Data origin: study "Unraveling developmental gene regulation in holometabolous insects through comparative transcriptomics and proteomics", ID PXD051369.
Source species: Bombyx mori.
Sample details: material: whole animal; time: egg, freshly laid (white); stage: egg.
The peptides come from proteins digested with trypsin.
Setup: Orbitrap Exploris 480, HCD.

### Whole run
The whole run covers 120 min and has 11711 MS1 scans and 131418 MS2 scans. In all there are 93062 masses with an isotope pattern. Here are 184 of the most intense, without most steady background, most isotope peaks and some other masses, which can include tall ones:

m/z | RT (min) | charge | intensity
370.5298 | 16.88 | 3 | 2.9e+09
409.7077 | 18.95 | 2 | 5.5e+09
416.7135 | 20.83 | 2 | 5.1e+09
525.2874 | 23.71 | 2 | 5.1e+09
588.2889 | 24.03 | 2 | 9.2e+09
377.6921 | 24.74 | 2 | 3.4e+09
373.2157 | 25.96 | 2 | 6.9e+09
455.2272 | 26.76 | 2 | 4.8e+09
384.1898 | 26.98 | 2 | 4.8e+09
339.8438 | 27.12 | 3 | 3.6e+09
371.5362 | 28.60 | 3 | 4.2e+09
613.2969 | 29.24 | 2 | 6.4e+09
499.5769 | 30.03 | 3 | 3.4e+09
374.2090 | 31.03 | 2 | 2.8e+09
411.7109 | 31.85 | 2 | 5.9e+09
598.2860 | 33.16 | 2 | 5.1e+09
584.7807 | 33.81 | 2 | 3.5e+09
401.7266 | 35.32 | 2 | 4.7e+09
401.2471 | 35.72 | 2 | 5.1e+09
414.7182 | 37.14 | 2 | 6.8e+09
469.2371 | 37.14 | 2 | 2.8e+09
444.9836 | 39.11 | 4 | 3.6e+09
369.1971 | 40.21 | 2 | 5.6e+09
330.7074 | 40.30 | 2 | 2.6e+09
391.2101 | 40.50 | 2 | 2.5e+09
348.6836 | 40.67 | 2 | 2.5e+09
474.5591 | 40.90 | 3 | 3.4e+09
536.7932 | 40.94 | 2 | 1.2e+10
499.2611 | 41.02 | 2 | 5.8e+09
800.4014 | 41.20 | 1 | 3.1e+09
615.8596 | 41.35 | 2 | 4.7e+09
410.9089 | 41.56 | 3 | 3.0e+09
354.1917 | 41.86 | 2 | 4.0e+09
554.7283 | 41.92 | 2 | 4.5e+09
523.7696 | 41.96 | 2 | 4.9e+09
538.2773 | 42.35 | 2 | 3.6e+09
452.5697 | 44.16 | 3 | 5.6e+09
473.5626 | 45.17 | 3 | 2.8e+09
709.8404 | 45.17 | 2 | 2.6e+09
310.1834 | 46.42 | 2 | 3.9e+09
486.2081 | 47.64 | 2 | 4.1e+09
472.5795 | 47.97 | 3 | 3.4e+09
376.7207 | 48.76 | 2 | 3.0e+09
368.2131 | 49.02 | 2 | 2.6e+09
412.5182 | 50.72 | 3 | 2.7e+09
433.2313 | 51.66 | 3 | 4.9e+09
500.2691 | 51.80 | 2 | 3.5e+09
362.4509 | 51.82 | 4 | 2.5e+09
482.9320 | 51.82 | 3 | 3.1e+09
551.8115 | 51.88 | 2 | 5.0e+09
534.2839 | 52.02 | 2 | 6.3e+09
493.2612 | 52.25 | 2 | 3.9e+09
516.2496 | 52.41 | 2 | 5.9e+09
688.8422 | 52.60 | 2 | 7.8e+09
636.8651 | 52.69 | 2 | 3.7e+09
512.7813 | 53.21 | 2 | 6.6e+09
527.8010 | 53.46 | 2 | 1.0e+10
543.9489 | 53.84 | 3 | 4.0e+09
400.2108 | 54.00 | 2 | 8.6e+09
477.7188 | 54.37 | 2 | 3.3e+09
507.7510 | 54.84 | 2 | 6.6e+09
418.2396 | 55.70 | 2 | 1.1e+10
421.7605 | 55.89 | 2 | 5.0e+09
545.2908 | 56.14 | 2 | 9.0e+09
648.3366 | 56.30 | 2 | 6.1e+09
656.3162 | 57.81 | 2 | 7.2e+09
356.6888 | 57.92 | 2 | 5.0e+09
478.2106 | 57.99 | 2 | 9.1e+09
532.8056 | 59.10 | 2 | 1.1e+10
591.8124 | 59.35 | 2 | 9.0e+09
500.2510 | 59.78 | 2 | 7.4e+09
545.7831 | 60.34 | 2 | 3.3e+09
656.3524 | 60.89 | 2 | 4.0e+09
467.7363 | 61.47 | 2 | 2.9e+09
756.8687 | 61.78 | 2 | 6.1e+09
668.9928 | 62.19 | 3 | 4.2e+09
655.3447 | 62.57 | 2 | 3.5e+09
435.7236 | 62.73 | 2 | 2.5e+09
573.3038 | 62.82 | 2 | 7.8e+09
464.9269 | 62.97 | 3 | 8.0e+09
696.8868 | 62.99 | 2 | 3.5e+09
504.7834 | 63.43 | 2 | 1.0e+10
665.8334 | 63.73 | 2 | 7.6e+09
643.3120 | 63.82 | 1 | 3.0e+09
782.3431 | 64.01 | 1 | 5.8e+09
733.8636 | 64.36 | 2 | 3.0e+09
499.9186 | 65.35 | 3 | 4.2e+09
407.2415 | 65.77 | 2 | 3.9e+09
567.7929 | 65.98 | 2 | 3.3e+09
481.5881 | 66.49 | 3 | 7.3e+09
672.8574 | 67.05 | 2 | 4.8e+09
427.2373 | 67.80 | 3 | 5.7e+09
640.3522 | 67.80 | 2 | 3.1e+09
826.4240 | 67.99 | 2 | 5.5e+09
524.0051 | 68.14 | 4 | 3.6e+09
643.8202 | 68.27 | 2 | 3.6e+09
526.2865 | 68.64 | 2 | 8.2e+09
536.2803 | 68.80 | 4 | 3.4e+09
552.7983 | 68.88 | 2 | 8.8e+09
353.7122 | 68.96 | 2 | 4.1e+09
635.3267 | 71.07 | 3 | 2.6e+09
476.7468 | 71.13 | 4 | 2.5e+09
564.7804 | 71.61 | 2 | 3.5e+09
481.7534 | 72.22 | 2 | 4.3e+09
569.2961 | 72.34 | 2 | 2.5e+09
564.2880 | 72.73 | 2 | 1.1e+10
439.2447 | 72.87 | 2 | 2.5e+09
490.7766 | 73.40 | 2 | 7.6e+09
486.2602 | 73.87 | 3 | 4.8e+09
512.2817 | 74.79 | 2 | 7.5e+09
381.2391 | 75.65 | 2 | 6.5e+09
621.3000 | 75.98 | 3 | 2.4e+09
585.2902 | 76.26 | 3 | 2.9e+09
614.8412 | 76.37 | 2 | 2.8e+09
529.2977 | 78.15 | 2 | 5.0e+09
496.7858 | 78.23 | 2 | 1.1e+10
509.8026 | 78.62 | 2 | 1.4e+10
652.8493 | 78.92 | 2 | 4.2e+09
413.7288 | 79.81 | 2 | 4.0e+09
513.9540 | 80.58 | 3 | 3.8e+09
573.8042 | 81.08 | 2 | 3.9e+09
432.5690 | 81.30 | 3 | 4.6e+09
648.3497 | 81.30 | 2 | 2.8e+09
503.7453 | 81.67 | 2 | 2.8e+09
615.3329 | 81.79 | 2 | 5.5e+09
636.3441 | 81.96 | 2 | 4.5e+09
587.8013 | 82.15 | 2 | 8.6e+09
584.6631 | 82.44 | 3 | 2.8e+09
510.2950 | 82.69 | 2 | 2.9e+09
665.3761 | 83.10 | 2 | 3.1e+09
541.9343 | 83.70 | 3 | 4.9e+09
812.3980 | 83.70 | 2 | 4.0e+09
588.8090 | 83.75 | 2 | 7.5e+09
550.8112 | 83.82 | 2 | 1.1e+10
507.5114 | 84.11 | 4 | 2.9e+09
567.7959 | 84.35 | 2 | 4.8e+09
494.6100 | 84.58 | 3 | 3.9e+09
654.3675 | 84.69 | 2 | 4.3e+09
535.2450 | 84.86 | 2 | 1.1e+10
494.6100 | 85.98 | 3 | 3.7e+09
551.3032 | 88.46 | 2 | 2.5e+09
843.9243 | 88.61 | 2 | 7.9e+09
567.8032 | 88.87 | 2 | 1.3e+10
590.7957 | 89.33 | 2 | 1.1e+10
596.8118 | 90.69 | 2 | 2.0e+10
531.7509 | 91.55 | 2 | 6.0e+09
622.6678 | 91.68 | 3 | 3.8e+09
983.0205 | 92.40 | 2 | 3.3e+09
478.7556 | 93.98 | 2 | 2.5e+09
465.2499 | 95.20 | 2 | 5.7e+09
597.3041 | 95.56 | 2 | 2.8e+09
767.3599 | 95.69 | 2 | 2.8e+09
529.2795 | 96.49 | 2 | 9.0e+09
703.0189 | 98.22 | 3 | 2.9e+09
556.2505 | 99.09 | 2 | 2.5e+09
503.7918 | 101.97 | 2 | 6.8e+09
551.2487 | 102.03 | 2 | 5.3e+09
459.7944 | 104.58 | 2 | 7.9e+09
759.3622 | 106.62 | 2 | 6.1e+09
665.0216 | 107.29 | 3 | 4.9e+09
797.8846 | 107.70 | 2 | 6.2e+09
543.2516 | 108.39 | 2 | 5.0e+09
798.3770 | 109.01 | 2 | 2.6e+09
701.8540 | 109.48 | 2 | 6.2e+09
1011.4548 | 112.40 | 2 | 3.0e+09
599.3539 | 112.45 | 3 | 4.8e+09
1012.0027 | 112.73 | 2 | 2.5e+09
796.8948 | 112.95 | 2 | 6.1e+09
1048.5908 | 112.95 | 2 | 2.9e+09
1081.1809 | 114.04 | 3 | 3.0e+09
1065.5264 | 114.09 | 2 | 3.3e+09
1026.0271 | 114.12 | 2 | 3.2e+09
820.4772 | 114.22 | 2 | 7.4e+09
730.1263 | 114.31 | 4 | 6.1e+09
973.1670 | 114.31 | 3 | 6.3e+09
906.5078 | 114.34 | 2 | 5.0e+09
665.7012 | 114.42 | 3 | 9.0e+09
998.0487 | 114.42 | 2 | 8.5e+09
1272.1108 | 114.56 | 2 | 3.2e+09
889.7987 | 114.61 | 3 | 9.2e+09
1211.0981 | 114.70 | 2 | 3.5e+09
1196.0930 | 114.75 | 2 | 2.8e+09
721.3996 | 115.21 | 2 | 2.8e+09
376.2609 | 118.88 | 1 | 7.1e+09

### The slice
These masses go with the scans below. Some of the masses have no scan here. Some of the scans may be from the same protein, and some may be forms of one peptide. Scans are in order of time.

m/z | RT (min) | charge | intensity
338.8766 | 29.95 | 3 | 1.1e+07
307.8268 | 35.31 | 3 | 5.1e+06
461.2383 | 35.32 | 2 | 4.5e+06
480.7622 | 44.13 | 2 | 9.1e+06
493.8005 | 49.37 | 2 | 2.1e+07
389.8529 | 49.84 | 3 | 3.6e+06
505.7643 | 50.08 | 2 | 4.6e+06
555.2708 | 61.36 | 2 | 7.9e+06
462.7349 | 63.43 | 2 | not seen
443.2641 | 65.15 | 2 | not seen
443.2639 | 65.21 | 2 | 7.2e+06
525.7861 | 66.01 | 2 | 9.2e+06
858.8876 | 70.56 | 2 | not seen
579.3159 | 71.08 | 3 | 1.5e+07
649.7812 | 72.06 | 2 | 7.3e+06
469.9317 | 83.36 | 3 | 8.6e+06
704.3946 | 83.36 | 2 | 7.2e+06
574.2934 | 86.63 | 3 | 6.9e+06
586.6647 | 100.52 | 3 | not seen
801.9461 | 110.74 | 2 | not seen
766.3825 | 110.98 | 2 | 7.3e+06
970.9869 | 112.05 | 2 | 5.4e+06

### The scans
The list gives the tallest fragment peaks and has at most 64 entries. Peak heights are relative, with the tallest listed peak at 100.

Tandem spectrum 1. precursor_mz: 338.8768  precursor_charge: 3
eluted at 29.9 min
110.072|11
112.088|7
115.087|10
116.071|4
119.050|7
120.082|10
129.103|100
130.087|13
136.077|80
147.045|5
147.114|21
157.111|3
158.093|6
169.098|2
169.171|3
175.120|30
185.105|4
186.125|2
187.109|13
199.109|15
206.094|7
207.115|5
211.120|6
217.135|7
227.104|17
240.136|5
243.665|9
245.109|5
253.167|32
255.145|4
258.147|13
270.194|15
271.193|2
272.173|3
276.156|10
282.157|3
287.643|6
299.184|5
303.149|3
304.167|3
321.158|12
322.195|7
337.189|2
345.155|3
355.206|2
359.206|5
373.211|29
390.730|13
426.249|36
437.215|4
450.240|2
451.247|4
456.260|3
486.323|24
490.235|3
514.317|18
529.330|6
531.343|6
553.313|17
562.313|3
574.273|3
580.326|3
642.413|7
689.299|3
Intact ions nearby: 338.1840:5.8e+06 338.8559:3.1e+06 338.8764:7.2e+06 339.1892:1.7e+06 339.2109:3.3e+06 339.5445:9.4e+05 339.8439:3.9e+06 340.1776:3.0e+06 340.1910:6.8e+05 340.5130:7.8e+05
Suggested sequence: LRPFKPEK
Confidence in the match: almost certain
Also possible: none close
Interpreted peaks: imm R-NH3 (112.088); imm F (120.082); y1-H2O (129.103); y1-NH3 (130.087); y1 (147.114); b3-H2O 2+ (175.120); y3 2+ (187.109); b2-NH3 (253.167); y2-H2O (258.147); b2 (270.194); y2 (276.156); y3 (373.211); b7-NH3 2+ (426.249); a4 (486.323); b4 (514.317); internal RPFK (529.330); b5 (642.413)

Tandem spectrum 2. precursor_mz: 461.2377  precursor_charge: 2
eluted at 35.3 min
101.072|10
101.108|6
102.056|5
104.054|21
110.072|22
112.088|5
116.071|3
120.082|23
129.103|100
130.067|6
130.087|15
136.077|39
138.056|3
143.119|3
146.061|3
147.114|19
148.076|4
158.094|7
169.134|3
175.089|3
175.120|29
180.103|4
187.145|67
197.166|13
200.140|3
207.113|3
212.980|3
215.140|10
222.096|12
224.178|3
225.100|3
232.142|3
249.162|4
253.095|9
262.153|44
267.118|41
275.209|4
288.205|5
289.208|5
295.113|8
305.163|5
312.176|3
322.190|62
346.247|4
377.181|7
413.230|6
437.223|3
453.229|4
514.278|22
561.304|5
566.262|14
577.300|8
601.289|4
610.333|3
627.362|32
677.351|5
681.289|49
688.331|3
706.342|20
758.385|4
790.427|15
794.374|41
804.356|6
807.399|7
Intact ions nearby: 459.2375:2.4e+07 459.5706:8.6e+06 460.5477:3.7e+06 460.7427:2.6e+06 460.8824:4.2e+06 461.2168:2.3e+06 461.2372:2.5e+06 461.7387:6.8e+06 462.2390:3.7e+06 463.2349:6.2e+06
Suggested sequence: MYLTTHR
Confidence in the match: almost certain
Also possible: none close
Interpreted peaks: imm M (104.054); imm H (110.072); imm R-NH3 (112.088); imm Y (136.077); y1-NH3 (158.094); y1 (175.120); a2 (267.118); b2 (295.113); y3 (413.230); y4 (514.278); y5-NH3 (610.333); y5 (627.362); y6 (790.427)

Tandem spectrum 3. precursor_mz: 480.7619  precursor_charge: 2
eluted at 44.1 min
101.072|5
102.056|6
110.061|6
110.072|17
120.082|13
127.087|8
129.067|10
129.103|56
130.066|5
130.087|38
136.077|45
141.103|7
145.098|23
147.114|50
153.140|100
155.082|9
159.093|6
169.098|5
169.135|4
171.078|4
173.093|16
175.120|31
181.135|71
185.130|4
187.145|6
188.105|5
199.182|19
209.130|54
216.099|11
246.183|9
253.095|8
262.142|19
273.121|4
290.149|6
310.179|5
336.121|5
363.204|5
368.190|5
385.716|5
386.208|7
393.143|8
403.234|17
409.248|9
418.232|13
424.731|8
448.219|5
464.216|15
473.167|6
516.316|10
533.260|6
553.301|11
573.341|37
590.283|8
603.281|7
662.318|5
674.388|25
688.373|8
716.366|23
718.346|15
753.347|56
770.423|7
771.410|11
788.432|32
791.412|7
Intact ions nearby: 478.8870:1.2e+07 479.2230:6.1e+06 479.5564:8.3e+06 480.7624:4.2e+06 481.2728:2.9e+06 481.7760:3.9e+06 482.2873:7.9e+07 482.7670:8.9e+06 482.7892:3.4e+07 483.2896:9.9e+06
Suggested sequence: ATNTGLLDR
Confidence in the match: almost certain
Also possible: none close
Interpreted peaks: a2 (145.098); b2-H2O (155.082); b2 (173.093); y1 (175.120); y2-NH3 (273.121); y2 (290.149); y7-H2O 2+ (385.716); y3-NH3 (386.208); y3 (403.234); y4 (516.316); y5 (573.341); y6 (674.388); y7-H2O (770.423); y7-NH3 (771.410); y7 (788.432)

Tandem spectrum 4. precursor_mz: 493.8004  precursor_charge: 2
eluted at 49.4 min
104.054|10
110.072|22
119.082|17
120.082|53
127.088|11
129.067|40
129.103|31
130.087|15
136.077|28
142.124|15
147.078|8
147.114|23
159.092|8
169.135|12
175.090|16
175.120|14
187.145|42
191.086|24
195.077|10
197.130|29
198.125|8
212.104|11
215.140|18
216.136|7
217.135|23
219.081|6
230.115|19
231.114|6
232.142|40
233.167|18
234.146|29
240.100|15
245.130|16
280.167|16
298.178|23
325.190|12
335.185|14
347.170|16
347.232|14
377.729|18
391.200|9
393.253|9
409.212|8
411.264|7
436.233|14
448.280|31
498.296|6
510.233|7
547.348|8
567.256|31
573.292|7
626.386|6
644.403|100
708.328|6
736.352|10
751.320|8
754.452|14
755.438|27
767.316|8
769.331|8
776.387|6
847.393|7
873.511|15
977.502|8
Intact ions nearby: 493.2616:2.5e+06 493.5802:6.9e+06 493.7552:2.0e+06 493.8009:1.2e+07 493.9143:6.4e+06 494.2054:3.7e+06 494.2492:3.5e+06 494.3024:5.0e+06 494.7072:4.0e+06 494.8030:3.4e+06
Suggested sequence: ITQPVTISK
Confidence in the match: almost certain
Also possible: none close
Interpreted peaks: y1-H2O (129.103); y1-NH3 (130.087); y1 (147.114); a2 (187.145); b2-H2O (197.130); b2 (215.140); y2-H2O (216.136); y2 (234.146); internal PVT-H2O (280.167); internal PVT (298.178); b3-H2O (325.190); y3 (347.232); y7-H2O 2+ (377.729); internal PVTI (411.264); y4 (448.280); internal PVTIS (498.296); y5 (547.348); y6-H2O (626.386); y6 (644.403); y7-H2O (754.452); y7-NH3 (755.438); y8 (873.511)

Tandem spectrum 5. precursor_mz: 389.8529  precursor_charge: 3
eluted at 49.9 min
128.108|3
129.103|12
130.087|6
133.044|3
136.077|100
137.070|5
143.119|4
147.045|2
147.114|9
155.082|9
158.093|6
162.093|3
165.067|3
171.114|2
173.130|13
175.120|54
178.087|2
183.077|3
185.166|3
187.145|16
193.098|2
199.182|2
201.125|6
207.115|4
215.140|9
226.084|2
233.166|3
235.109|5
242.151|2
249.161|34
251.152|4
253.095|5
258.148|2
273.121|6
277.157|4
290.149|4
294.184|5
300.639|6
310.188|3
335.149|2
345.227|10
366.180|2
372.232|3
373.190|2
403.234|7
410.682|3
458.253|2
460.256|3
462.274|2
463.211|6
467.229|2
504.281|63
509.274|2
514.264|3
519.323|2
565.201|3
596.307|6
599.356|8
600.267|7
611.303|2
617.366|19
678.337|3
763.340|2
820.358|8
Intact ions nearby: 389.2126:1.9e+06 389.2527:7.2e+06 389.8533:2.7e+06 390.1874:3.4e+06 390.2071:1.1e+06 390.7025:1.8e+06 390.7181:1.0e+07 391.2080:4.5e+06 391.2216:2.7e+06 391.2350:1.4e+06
Suggested sequence: FSLGYHQC(+57.02)R
Confidence in the match: almost certain
Also possible: none close
Interpreted peaks: imm C(cam) (133.044); imm Y (136.077); y1-NH3 (158.093); y1 (175.120); a2 (207.115); b2 (235.109); internal SLG (258.148); y4 2+ (300.639); y2 (335.149); y6 2+ (410.682); y3 (463.211); y7 2+ (467.229); y4 (600.267); y5 (763.340); y6 (820.358)

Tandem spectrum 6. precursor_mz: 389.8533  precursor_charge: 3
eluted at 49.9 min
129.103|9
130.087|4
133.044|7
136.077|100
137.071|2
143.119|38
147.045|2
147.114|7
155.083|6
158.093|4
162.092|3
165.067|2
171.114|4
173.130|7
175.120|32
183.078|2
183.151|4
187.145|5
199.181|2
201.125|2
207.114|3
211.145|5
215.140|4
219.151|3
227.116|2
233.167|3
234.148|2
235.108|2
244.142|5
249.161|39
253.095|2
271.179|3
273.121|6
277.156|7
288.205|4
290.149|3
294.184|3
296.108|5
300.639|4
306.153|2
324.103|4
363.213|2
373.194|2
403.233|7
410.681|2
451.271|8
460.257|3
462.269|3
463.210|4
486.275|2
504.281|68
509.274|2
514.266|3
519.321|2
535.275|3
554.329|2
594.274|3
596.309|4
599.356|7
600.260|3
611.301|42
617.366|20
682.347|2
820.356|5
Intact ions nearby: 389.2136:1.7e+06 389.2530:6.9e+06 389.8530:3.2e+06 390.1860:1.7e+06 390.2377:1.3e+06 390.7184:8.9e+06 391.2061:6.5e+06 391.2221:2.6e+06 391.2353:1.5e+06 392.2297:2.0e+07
The same precursor as scan 5 and at about the same time. Shared peaks include that scan's b2, y1, y3, y4 2+, y6 and y6 2+.
Suggested sequence: FSLGYHQC(+57.02)R
Confidence in the match: almost certain
Also possible: none close
Interpreted peaks: imm C(cam) (133.044); imm Y (136.077); y1-NH3 (158.093); y1 (175.120); a2 (207.114); b2 (235.108); y4 2+ (300.639); y6 2+ (410.681); y3 (463.210); y6 (820.356)

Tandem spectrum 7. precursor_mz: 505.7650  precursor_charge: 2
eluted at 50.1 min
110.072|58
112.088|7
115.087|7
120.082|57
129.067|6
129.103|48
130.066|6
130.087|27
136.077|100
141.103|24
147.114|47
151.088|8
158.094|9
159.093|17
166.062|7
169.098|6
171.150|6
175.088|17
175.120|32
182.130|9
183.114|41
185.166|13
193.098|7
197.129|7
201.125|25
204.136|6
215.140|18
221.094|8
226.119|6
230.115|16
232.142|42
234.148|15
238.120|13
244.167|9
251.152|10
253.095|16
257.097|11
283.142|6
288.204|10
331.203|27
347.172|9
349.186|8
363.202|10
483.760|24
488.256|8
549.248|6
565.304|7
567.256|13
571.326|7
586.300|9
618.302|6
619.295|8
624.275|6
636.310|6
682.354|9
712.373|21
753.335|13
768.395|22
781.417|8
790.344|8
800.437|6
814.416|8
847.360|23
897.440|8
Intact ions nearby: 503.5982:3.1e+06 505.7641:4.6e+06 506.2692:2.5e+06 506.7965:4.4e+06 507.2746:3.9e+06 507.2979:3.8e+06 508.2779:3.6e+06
Suggested sequence: LESTYEIR
Confidence in the match: about even
Also possible: none close
Interpreted peaks: imm R-NH3 (112.088); imm Y (136.077); y1-NH3 (158.094); y1 (175.120); a2 (215.140); y2 (288.204); y6 (768.395); y7 (897.440)

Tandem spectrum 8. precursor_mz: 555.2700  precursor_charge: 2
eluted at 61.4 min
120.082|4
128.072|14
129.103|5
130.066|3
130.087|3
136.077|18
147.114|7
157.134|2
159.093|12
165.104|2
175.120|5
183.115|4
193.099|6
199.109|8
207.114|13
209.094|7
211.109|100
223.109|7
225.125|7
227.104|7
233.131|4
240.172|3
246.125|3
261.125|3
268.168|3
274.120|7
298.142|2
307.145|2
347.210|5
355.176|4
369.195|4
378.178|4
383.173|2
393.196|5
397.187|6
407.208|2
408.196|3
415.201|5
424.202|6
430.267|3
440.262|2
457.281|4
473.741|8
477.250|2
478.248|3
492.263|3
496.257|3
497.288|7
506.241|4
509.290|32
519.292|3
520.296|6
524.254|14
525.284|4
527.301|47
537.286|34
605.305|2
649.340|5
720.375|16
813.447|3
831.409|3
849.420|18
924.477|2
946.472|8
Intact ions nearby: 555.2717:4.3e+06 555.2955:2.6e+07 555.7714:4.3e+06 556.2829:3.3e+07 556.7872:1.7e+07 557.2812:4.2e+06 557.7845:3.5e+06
Suggested sequence: YPEAELMTR
Confidence in the match: almost certain
Also possible: none close
Interpreted peaks: imm Y (136.077); y1 (175.120); a2 (233.131); b2 (261.125); y3 (407.208); y8 2+ (473.741); y4 (520.296); y5 (649.340); y6 (720.375); y7-H2O (831.409); y7 (849.420); y8 (946.472)

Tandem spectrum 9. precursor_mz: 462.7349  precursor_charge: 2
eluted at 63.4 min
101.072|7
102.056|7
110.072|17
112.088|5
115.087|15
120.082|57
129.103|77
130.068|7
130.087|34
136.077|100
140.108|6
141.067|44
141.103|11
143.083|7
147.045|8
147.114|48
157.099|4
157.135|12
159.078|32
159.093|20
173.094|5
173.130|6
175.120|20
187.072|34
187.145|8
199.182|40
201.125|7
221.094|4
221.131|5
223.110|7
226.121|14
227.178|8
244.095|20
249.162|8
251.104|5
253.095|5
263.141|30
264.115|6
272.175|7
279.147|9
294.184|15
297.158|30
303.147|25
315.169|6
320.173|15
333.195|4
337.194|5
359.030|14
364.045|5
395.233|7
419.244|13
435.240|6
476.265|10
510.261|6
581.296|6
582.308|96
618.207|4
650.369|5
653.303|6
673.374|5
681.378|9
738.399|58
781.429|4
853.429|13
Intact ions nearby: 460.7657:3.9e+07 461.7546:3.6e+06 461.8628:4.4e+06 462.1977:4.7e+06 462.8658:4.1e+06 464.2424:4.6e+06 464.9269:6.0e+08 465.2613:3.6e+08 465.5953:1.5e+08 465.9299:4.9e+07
Suggested sequence: ADGVYRPF
Confidence in the match: almost certain
Also possible: none close
Interpreted peaks: imm R-NH3 (112.088); imm F (120.082); internal GV-CO (129.103); imm Y (136.077); internal GV (157.099); a2 (159.078); b2 (187.072); b3 (244.095); y2 (263.141); internal YR (320.173); y3 (419.244); internal GVYR (476.265); y4 (582.308); y5 (681.378); y6 (738.399); y7 (853.429)

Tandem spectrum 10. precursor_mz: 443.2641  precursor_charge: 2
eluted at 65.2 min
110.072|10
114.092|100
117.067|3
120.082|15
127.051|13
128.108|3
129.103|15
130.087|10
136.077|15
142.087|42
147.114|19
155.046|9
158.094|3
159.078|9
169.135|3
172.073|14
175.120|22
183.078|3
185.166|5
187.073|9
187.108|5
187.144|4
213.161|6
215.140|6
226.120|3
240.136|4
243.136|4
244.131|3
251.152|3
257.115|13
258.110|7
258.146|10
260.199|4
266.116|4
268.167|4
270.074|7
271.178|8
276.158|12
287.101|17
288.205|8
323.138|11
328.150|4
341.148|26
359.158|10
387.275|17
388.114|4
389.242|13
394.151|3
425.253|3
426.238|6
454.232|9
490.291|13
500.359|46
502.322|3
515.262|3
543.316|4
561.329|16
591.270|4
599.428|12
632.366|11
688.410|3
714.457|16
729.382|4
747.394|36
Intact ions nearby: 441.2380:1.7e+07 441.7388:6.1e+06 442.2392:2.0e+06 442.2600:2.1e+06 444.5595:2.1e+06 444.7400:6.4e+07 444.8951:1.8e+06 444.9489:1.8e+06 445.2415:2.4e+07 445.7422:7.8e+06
Suggested sequence: GNDVLVLR
Confidence in the match: almost certain
Also possible: none close
Interpreted peaks: b2-NH3 (155.046); y1-NH3 (158.094); b2 (172.073); y1 (175.120); b3-NH3 (270.074); y2-NH3 (271.178); b3 (287.101); y2 (288.205); y3 (387.275); y4 (500.359); y5 (599.428); y6 (714.457)

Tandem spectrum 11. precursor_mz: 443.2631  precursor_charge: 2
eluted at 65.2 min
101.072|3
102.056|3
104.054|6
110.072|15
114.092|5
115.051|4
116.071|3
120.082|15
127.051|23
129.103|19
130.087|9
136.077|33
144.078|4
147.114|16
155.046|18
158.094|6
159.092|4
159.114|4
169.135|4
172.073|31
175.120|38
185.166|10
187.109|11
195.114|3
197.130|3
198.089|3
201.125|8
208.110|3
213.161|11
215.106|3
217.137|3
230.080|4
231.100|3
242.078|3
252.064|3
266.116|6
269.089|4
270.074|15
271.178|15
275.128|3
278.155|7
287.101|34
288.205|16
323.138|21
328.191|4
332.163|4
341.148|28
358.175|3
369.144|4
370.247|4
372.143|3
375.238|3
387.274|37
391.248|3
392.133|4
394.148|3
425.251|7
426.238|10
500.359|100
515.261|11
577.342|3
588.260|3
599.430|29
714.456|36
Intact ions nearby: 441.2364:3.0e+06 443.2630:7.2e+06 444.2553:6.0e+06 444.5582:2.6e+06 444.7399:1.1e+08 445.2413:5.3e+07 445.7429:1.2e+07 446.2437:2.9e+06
Same precursor as scan 10 and at about the same time. The peaks in common include that scan's b2, b3, y1, y2, y3, y4, y5 and y6.
Suggested sequence: GNDVLVLR
Confidence in the match: almost certain
Also possible: none close
Interpreted peaks: a2 (144.078); b2-NH3 (155.046); y1-NH3 (158.094); b2 (172.073); y1 (175.120); internal VL-CO (185.166); internal DV-CO (187.109); internal VL (213.161); internal DV (215.106); internal ND (230.080); b3-H2O (269.089); b3-NH3 (270.074); y2-NH3 (271.178); b3 (287.101); y2 (288.205); internal DVL (328.191); b4-NH3 (369.144); y3-NH3 (370.247); y3 (387.274); y4 (500.359); y5 (599.430); y6 (714.456)

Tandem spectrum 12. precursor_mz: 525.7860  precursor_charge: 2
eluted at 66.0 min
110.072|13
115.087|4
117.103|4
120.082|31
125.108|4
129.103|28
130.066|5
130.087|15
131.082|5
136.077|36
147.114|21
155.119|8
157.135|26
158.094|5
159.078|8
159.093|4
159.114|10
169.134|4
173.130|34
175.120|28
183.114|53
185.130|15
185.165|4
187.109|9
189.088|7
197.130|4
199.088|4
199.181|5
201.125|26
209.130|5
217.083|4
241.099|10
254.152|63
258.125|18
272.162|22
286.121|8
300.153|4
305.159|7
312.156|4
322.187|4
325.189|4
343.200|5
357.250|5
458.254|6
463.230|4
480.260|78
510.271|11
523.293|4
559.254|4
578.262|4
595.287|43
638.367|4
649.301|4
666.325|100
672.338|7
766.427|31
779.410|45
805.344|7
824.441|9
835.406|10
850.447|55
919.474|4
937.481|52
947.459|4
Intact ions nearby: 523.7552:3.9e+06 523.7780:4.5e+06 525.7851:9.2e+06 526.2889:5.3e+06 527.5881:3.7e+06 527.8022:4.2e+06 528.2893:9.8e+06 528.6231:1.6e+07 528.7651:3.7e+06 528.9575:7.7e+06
Suggested sequence: LSALADGTFR
Confidence in the match: almost certain
Also possible: none close
Interpreted peaks: imm F (120.082); internal SA-CO (131.082); internal AL-CO (157.135); y1-NH3 (158.094); internal SA (159.078); a2 (173.130); y1 (175.120); b2-H2O (183.114); internal AL (185.130); b2 (201.125); b3-H2O (254.152); b3 (272.162); y2-NH3 (305.159); y2 (322.187); internal SALA (343.200); y4-NH3 (463.230); y4 (480.260); y5-NH3 (578.262); y5 (595.287); y6-NH3 (649.301); y6 (666.325); y7 (779.410); y8 (850.447); y9-H2O (919.474); y9 (937.481)

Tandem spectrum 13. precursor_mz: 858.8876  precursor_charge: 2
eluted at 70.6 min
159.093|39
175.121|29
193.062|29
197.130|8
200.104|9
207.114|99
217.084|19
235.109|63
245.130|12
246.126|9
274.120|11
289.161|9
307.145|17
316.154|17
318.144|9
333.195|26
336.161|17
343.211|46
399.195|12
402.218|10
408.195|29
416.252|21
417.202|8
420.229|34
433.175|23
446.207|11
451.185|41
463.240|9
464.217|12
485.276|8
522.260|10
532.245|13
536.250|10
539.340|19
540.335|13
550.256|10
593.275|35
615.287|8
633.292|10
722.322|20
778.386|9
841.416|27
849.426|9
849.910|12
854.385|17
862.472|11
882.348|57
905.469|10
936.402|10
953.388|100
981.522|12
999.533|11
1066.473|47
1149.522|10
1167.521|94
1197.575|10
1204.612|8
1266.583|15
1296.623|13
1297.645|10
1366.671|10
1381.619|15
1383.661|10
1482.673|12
Suggested sequence: SFTDVTLAC(+57.02)EGQTC(+57.02)K
Confidence in the match: almost certain
Also possible: none close
Interpreted peaks: a2 (207.114); internal TD (217.084); b2 (235.109); y2 (307.145); internal TDV (316.154); b3-H2O (318.144); b3 (336.161); y3 (408.195); internal TDVT (417.202); b4-H2O (433.175); internal TLAC(+57.02) (446.207); b4 (451.185); a5 (522.260); b5-H2O (532.245); y4 (536.250); b5 (550.256); y5 (593.275); b6-H2O (633.292); y6 (722.322); y7 (882.348); y8 (953.388); y9 (1066.473); y10-H2O (1149.522); y10 (1167.521); y11 (1266.583); y12 (1381.619); y13 (1482.673)

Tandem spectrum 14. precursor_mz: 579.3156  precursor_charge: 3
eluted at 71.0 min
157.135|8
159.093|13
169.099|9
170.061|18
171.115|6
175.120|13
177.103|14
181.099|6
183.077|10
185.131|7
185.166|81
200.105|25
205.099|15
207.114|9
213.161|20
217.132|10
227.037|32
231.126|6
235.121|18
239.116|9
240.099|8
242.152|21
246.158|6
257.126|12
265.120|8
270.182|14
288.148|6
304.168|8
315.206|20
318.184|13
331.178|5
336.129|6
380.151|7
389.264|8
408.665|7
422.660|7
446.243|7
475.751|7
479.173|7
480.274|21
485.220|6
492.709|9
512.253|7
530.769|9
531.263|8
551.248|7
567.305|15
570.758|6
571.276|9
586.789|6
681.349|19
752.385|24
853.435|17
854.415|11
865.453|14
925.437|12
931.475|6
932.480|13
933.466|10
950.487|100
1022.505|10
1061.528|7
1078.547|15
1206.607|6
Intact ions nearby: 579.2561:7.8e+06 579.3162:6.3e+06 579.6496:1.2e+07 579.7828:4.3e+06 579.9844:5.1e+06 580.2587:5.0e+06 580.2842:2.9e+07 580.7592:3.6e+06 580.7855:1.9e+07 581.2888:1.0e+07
Suggested sequence: LVGFLQQPTANSPHAR
Confidence in the match: almost certain
Also possible: none close
Interpreted peaks: y1 (175.120); internal GF-CO (177.103); a2 (185.166); internal GF (205.099); b2 (213.161); internal PH (235.121); internal LQ (242.152); y2 (246.158); internal QQ (257.126); b3 (270.182); internal VGF (304.168); internal GFL (318.184); internal GFLQ (446.243); y9 2+ (475.751); y4 (480.274); y10-H2O 2+ (530.769); y10-NH3 2+ (531.263); y5 (567.305); y6 (681.349); y7 (752.385); y8 (853.435); y9-H2O (932.480); y9-NH3 (933.466); y9 (950.487); y10-NH3 (1061.528); y10 (1078.547); y11 (1206.607)

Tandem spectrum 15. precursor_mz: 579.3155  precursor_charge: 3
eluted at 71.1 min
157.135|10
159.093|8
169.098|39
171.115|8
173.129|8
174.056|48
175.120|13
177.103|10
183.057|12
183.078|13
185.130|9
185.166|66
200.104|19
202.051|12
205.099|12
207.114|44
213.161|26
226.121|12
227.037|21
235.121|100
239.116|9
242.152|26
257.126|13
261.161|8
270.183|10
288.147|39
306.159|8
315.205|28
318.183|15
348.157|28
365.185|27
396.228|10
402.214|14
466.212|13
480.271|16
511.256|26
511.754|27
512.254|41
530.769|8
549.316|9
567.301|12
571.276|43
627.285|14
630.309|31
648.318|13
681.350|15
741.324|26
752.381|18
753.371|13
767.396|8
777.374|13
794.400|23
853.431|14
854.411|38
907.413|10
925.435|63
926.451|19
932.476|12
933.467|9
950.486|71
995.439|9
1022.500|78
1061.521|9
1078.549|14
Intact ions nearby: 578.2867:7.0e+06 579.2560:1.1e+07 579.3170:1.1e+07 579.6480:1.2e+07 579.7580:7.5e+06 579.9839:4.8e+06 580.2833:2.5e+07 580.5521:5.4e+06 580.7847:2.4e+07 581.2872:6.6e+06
The same precursor as scan 14 and at about the same time. Recurring here: scan 14's y1, y4, y5, y6, y7, y8, y9 and y10.
Suggested sequence: LVGFLQQPTANSPHAR
Confidence in the match: almost certain
Also possible: none close
Interpreted peaks: y1 (175.120); a2 (185.166); b2 (213.161); b3 (270.183); internal PHA (306.159); internal GFL (318.183); y4 (480.271); y10-H2O 2+ (530.769); y5 (567.301); y6 (681.350); y7 (752.381); y8 (853.431); y9-H2O (932.476); y9-NH3 (933.467); y9 (950.486); y10-NH3 (1061.521); y10 (1078.549)

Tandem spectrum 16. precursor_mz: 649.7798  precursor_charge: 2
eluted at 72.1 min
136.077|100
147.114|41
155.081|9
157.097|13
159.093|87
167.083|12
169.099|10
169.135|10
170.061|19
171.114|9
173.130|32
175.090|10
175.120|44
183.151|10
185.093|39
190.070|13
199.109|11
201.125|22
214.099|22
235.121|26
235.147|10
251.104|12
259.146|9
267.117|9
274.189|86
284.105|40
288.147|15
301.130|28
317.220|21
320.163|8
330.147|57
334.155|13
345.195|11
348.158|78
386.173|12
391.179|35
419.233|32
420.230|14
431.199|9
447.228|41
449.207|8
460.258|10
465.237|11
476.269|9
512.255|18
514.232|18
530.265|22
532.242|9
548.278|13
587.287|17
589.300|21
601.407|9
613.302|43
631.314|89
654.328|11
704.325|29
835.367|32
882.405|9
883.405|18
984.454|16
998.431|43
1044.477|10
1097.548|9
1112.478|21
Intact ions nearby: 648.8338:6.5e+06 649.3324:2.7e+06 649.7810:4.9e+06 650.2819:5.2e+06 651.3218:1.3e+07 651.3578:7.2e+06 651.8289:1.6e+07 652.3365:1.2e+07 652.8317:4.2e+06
Suggested sequence: WNYMDEADVR
Confidence in the match: almost certain
Also possible: none close
Interpreted peaks: imm Y (136.077); imm W (159.093); y1 (175.120); y2 (274.189); b2-NH3 (284.105); b2 (301.130); y4 (460.258); y5 (589.300); y6 (704.325); y7 (835.367); y8 (998.431); y9 (1112.478)

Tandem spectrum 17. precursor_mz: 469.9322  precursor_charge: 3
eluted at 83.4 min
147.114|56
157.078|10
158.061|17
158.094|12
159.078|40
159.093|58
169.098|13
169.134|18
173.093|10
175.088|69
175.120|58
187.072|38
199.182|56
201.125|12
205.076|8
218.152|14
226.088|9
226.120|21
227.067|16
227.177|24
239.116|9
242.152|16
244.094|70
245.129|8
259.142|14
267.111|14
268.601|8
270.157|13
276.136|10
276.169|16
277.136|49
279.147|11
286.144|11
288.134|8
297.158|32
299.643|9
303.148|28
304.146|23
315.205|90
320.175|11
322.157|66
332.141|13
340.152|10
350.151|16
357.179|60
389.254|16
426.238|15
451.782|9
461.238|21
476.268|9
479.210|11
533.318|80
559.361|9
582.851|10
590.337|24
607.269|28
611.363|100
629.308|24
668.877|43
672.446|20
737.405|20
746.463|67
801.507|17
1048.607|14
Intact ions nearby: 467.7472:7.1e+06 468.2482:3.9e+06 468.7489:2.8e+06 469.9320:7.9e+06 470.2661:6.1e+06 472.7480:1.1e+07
Compared with scan 9, the neutral mass is about 483.32 Da heavier. Shared peaks include that scan's b2 and b3. Shifted by that mass: scan 9's y2 to 746.463 (y6 here).
Suggested sequence: ADGVYRPFLLTR
Confidence in the match: almost certain
Also possible: none close
Interpreted peaks: y1-NH3 (158.094); a2 (159.078); y1 (175.120); b2 (187.072); b3 (244.094); y2-NH3 (259.142); y2 (276.169); y3 (389.254); y7 2+ (451.782); internal GVYR (476.268); y8 2+ (533.318); y9 2+ (582.851); y10 2+ (611.363); y11 2+ (668.877); y6 (746.463); y8-NH3 (1048.607)

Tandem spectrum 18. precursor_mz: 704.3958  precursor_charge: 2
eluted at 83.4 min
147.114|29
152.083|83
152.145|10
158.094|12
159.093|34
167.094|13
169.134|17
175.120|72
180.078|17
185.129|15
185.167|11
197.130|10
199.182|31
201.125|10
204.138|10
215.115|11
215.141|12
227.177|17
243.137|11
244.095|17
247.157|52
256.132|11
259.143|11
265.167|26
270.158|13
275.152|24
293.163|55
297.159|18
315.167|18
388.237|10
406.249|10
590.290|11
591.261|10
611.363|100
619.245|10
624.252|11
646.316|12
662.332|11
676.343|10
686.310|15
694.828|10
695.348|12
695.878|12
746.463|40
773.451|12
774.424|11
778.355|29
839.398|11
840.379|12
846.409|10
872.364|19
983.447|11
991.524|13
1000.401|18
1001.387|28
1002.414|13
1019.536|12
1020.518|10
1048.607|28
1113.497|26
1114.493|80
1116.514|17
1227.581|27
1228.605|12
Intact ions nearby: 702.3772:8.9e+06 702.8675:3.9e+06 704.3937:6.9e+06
The same neutral mass as scan 17, at another charge and at about the same time. Recurring here: scan 17's b3, y1, y6 and y10 2+.
Suggested sequence: ADGVYRPFLLTR
Confidence in the match: highly likely
Also possible: none close
Interpreted peaks: y1-NH3 (158.094); y1 (175.120); b3 (244.095); y2-NH3 (259.143); y10 2+ (611.363); b6 (662.332); p-NH3 2+ (695.878); y6 (746.463); b9 (1019.536); y8-NH3 (1048.607)

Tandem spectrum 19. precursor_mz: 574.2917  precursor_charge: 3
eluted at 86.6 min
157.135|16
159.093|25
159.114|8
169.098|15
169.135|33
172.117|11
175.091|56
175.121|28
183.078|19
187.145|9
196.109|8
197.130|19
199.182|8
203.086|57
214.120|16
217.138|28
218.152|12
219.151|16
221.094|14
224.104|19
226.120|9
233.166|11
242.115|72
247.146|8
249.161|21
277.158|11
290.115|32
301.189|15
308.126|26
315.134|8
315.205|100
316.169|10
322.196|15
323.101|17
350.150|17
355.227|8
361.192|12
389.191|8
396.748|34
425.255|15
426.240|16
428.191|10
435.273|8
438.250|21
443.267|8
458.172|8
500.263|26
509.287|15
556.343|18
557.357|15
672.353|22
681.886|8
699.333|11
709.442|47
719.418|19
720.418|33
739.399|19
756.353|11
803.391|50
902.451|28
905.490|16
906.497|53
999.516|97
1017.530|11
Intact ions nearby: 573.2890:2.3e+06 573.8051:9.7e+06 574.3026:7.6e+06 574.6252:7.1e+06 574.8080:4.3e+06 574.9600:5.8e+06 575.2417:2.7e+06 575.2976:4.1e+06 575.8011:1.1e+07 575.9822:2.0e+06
Suggested sequence: MAIYGSVPVMYAHGPK
Confidence in the match: almost certain
Also possible: none close
Interpreted peaks: a2 (175.091); b2 (203.086); internal YGS-H2O (290.115); y3 (301.189); internal YGS (308.126); b3 (316.169); y4 (438.250); y9 2+ (500.263); y5 (509.287); y6 (672.353); internal PVMYAH (699.333); y7 (803.391); y8 (902.451); y9 (999.516)

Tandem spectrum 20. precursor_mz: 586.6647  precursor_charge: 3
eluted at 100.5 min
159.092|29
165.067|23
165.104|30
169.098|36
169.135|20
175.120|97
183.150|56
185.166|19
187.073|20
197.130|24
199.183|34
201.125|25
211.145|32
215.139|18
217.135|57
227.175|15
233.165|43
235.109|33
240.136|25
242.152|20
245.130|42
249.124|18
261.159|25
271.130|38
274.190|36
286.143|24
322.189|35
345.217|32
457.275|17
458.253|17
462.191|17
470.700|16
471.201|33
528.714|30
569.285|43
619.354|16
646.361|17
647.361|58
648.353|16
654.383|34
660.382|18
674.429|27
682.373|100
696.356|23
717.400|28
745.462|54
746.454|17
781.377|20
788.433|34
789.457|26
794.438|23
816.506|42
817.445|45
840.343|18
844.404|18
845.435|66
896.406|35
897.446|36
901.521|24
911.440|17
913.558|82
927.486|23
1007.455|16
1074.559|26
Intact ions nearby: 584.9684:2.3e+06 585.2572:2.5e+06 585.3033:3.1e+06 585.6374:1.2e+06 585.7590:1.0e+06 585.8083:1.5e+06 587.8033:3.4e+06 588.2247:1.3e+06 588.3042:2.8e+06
Suggested sequence: REPWLYPAATTALIR
Confidence in the match: almost certain
Also possible: none close
Interpreted peaks: imm W (159.092); y1 (175.120); internal PAA (240.136); y9 2+ (457.275); b4 (569.285); y6 (674.429); b5 (682.373); y7 (745.462); y8 (816.506); a6 (817.445); b6 (845.435); y9 (913.558)

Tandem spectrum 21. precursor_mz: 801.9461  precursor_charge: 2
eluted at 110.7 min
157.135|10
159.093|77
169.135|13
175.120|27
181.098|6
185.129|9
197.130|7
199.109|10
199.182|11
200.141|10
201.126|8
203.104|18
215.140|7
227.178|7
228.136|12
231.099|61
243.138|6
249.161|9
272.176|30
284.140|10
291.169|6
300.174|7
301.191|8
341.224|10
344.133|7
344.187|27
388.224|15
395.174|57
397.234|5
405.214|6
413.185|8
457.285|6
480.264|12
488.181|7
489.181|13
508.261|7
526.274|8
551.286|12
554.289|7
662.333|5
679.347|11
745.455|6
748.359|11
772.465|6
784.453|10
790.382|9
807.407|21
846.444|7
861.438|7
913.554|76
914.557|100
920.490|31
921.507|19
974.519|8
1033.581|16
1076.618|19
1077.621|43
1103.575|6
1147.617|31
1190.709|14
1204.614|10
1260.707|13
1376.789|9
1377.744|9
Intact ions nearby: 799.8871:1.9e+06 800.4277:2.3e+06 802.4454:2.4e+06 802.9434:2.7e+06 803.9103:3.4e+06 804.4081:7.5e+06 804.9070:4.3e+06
Suggested sequence: EPWLYPAATTALIR picked at isotope +1
Confidence in the match: more likely than not
Also possible: none close
Interpreted peaks: imm W (159.093); y1 (175.120); a2 (199.109); b3-H2O (395.174); b3 (413.185); y9 2+ (457.285); b4-H2O (508.261); b4 (526.274); y7 (745.455); y9 (913.554); y9 isotope (914.557); y10 (1076.618); y10 isotope (1077.621)

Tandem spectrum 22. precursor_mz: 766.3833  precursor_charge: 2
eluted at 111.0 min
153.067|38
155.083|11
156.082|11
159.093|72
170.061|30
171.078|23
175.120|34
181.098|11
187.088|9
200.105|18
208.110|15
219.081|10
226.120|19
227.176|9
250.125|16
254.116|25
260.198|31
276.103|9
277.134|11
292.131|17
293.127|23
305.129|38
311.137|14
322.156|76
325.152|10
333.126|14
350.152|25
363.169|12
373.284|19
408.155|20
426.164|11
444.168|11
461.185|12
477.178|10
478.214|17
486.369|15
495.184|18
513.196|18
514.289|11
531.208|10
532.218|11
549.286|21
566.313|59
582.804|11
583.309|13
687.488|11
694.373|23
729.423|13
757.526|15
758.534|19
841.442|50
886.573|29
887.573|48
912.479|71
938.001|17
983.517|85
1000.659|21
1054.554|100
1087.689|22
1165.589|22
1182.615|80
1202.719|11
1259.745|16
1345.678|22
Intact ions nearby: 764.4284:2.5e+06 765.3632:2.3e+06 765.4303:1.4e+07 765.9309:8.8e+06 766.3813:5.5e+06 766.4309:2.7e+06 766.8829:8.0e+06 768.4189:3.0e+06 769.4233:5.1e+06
Suggested sequence: WYQAAAFQPFFR
Confidence in the match: almost certain
Also possible: none close
Interpreted peaks: imm W (159.093); y1 (175.120); internal QA (200.105); internal QP (226.120); internal YQ (292.131); a2 (322.156); b2 (350.152); internal YQA (363.169); b3-NH3 (461.185); b3 (478.214); b4-NH3 (532.218); y4-NH3 (549.286); y4 (566.313); y5 (694.373); y6 (841.442); y7 (912.479); y8 (983.517); y9 (1054.554); y10-NH3 (1165.589); y10 (1182.615); y11 (1345.678)

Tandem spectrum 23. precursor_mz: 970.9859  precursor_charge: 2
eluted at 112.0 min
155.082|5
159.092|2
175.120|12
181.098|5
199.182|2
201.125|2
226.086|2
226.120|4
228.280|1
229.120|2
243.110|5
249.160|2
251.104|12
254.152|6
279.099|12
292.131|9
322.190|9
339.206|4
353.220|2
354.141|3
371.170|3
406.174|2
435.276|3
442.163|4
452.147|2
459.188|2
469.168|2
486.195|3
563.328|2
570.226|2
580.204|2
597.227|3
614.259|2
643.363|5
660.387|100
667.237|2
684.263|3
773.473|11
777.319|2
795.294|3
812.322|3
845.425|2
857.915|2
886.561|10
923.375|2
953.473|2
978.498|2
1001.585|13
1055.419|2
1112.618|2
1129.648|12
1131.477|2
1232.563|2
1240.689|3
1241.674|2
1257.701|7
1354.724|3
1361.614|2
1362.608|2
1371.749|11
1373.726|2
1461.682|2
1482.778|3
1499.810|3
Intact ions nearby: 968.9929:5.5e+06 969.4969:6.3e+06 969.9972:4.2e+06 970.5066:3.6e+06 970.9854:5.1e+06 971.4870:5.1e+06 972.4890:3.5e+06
Suggested sequence: DYYQNQQDLIPQIFR
Confidence in the match: almost certain
Also possible: none close
Interpreted peaks: y1 (175.120); internal DL-CO (201.125); internal PQ (226.120); internal DL (229.120); internal QN (243.110); a2 (251.104); b2 (279.099); internal YQ (292.131); y2 (322.190); internal IPQ (339.206); internal QNQ (371.170); internal YQN (406.174); y3 (435.276); b3 (442.163); internal NQQD (486.195); y4 (563.328); b4 (570.226); y5-NH3 (643.363); y5 (660.387); b5-NH3 (667.237); b5 (684.263); y6 (773.473); b6-NH3 (795.294); b6 (812.322); y7 (886.561); b7-NH3 (923.375); y8 (1001.585); b8 (1055.419); y9-NH3 (1112.618); y9 (1129.648); y10-NH3 (1240.689); y10 (1257.701); y11-NH3 (1354.724); b11-NH3 (1361.614); b11-NH3 isotope (1362.608); y11 (1371.749); y12-NH3 (1482.778); y12 (1499.810)

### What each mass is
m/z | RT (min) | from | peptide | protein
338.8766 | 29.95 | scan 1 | LRPFKPEK | Glucosidase II subunit alpha (L8B8U1)
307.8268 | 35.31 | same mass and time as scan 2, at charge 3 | MYLTTHR | Vacuolar protein-sorting-associated protein 36 (A0A8R2AUY3)
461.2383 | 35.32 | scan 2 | MYLTTHR | Vacuolar protein-sorting-associated protein 36 (A0A8R2AUY3)
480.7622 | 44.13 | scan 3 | ATNTGLLDR | Glucosidase II subunit alpha (L8B8U1)
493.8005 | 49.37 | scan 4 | ITQPVTISK | Glucosidase II subunit alpha (L8B8U1)
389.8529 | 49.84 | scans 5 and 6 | FSLGYHQC(+57.02)R | Glucosidase II subunit alpha (L8B8U1)
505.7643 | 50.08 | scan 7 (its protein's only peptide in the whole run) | LESTYEIR (uncertain) | RNA helicase aquarius (A0A8R2AGR2), if the peptide is right (rests on one peptide)
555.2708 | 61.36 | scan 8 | YPEAELMTR | Glucosidase II subunit alpha (L8B8U1)
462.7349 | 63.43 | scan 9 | ADGVYRPF | Glucosidase II subunit alpha (L8B8U1)
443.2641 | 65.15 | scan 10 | GNDVLVLR | Glucosidase II subunit alpha (L8B8U1)
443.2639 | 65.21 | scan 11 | GNDVLVLR | Glucosidase II subunit alpha (L8B8U1)
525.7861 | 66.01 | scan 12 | LSALADGTFR | Glucosidase II subunit alpha (L8B8U1)
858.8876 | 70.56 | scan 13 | SFTDVTLAC(+57.02)EGQTC(+57.02)K | BTB domain-containing protein (A0A8R2M461)
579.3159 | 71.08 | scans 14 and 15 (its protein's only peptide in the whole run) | LVGFLQQPTANSPHAR | Protein DEK (A0A8R2DK12) (rests on one peptide)
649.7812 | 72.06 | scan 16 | WNYMDEADVR | Glucosidase II subunit alpha (L8B8U1)
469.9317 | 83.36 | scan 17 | ADGVYRPFLLTR | Glucosidase II subunit alpha (L8B8U1)
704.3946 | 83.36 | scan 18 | ADGVYRPFLLTR | Glucosidase II subunit alpha (L8B8U1)
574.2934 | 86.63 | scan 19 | MAIYGSVPVMYAHGPK | Glucosidase II subunit alpha (L8B8U1)
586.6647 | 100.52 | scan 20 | REPWLYPAATTALIR | Glucosidase II subunit alpha (L8B8U1)
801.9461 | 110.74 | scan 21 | EPWLYPAATTALIR picked at isotope +1 (uncertain) | Glucosidase II subunit alpha (L8B8U1), if the peptide is right
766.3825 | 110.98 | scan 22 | WYQAAAFQPFFR | Glucosidase II subunit alpha (L8B8U1)
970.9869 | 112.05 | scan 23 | DYYQNQQDLIPQIFR | Uncharacterized protein (A0A8R2QWB4)

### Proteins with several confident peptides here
- Scans 1, 3, 4, 5, 6, 8, 9, 10, 11, 12, 16, 17, 18, 19, 20 and 22: 13 peptides of Glucosidase II subunit alpha (101739156, L8B8U1). These scans cover residues 37-44, 85-94, 267-282, 364-382, 565-585, 637-657, 667-681, 772-780 and 902-909 of its 925 residues. Scan 21 may belong here too.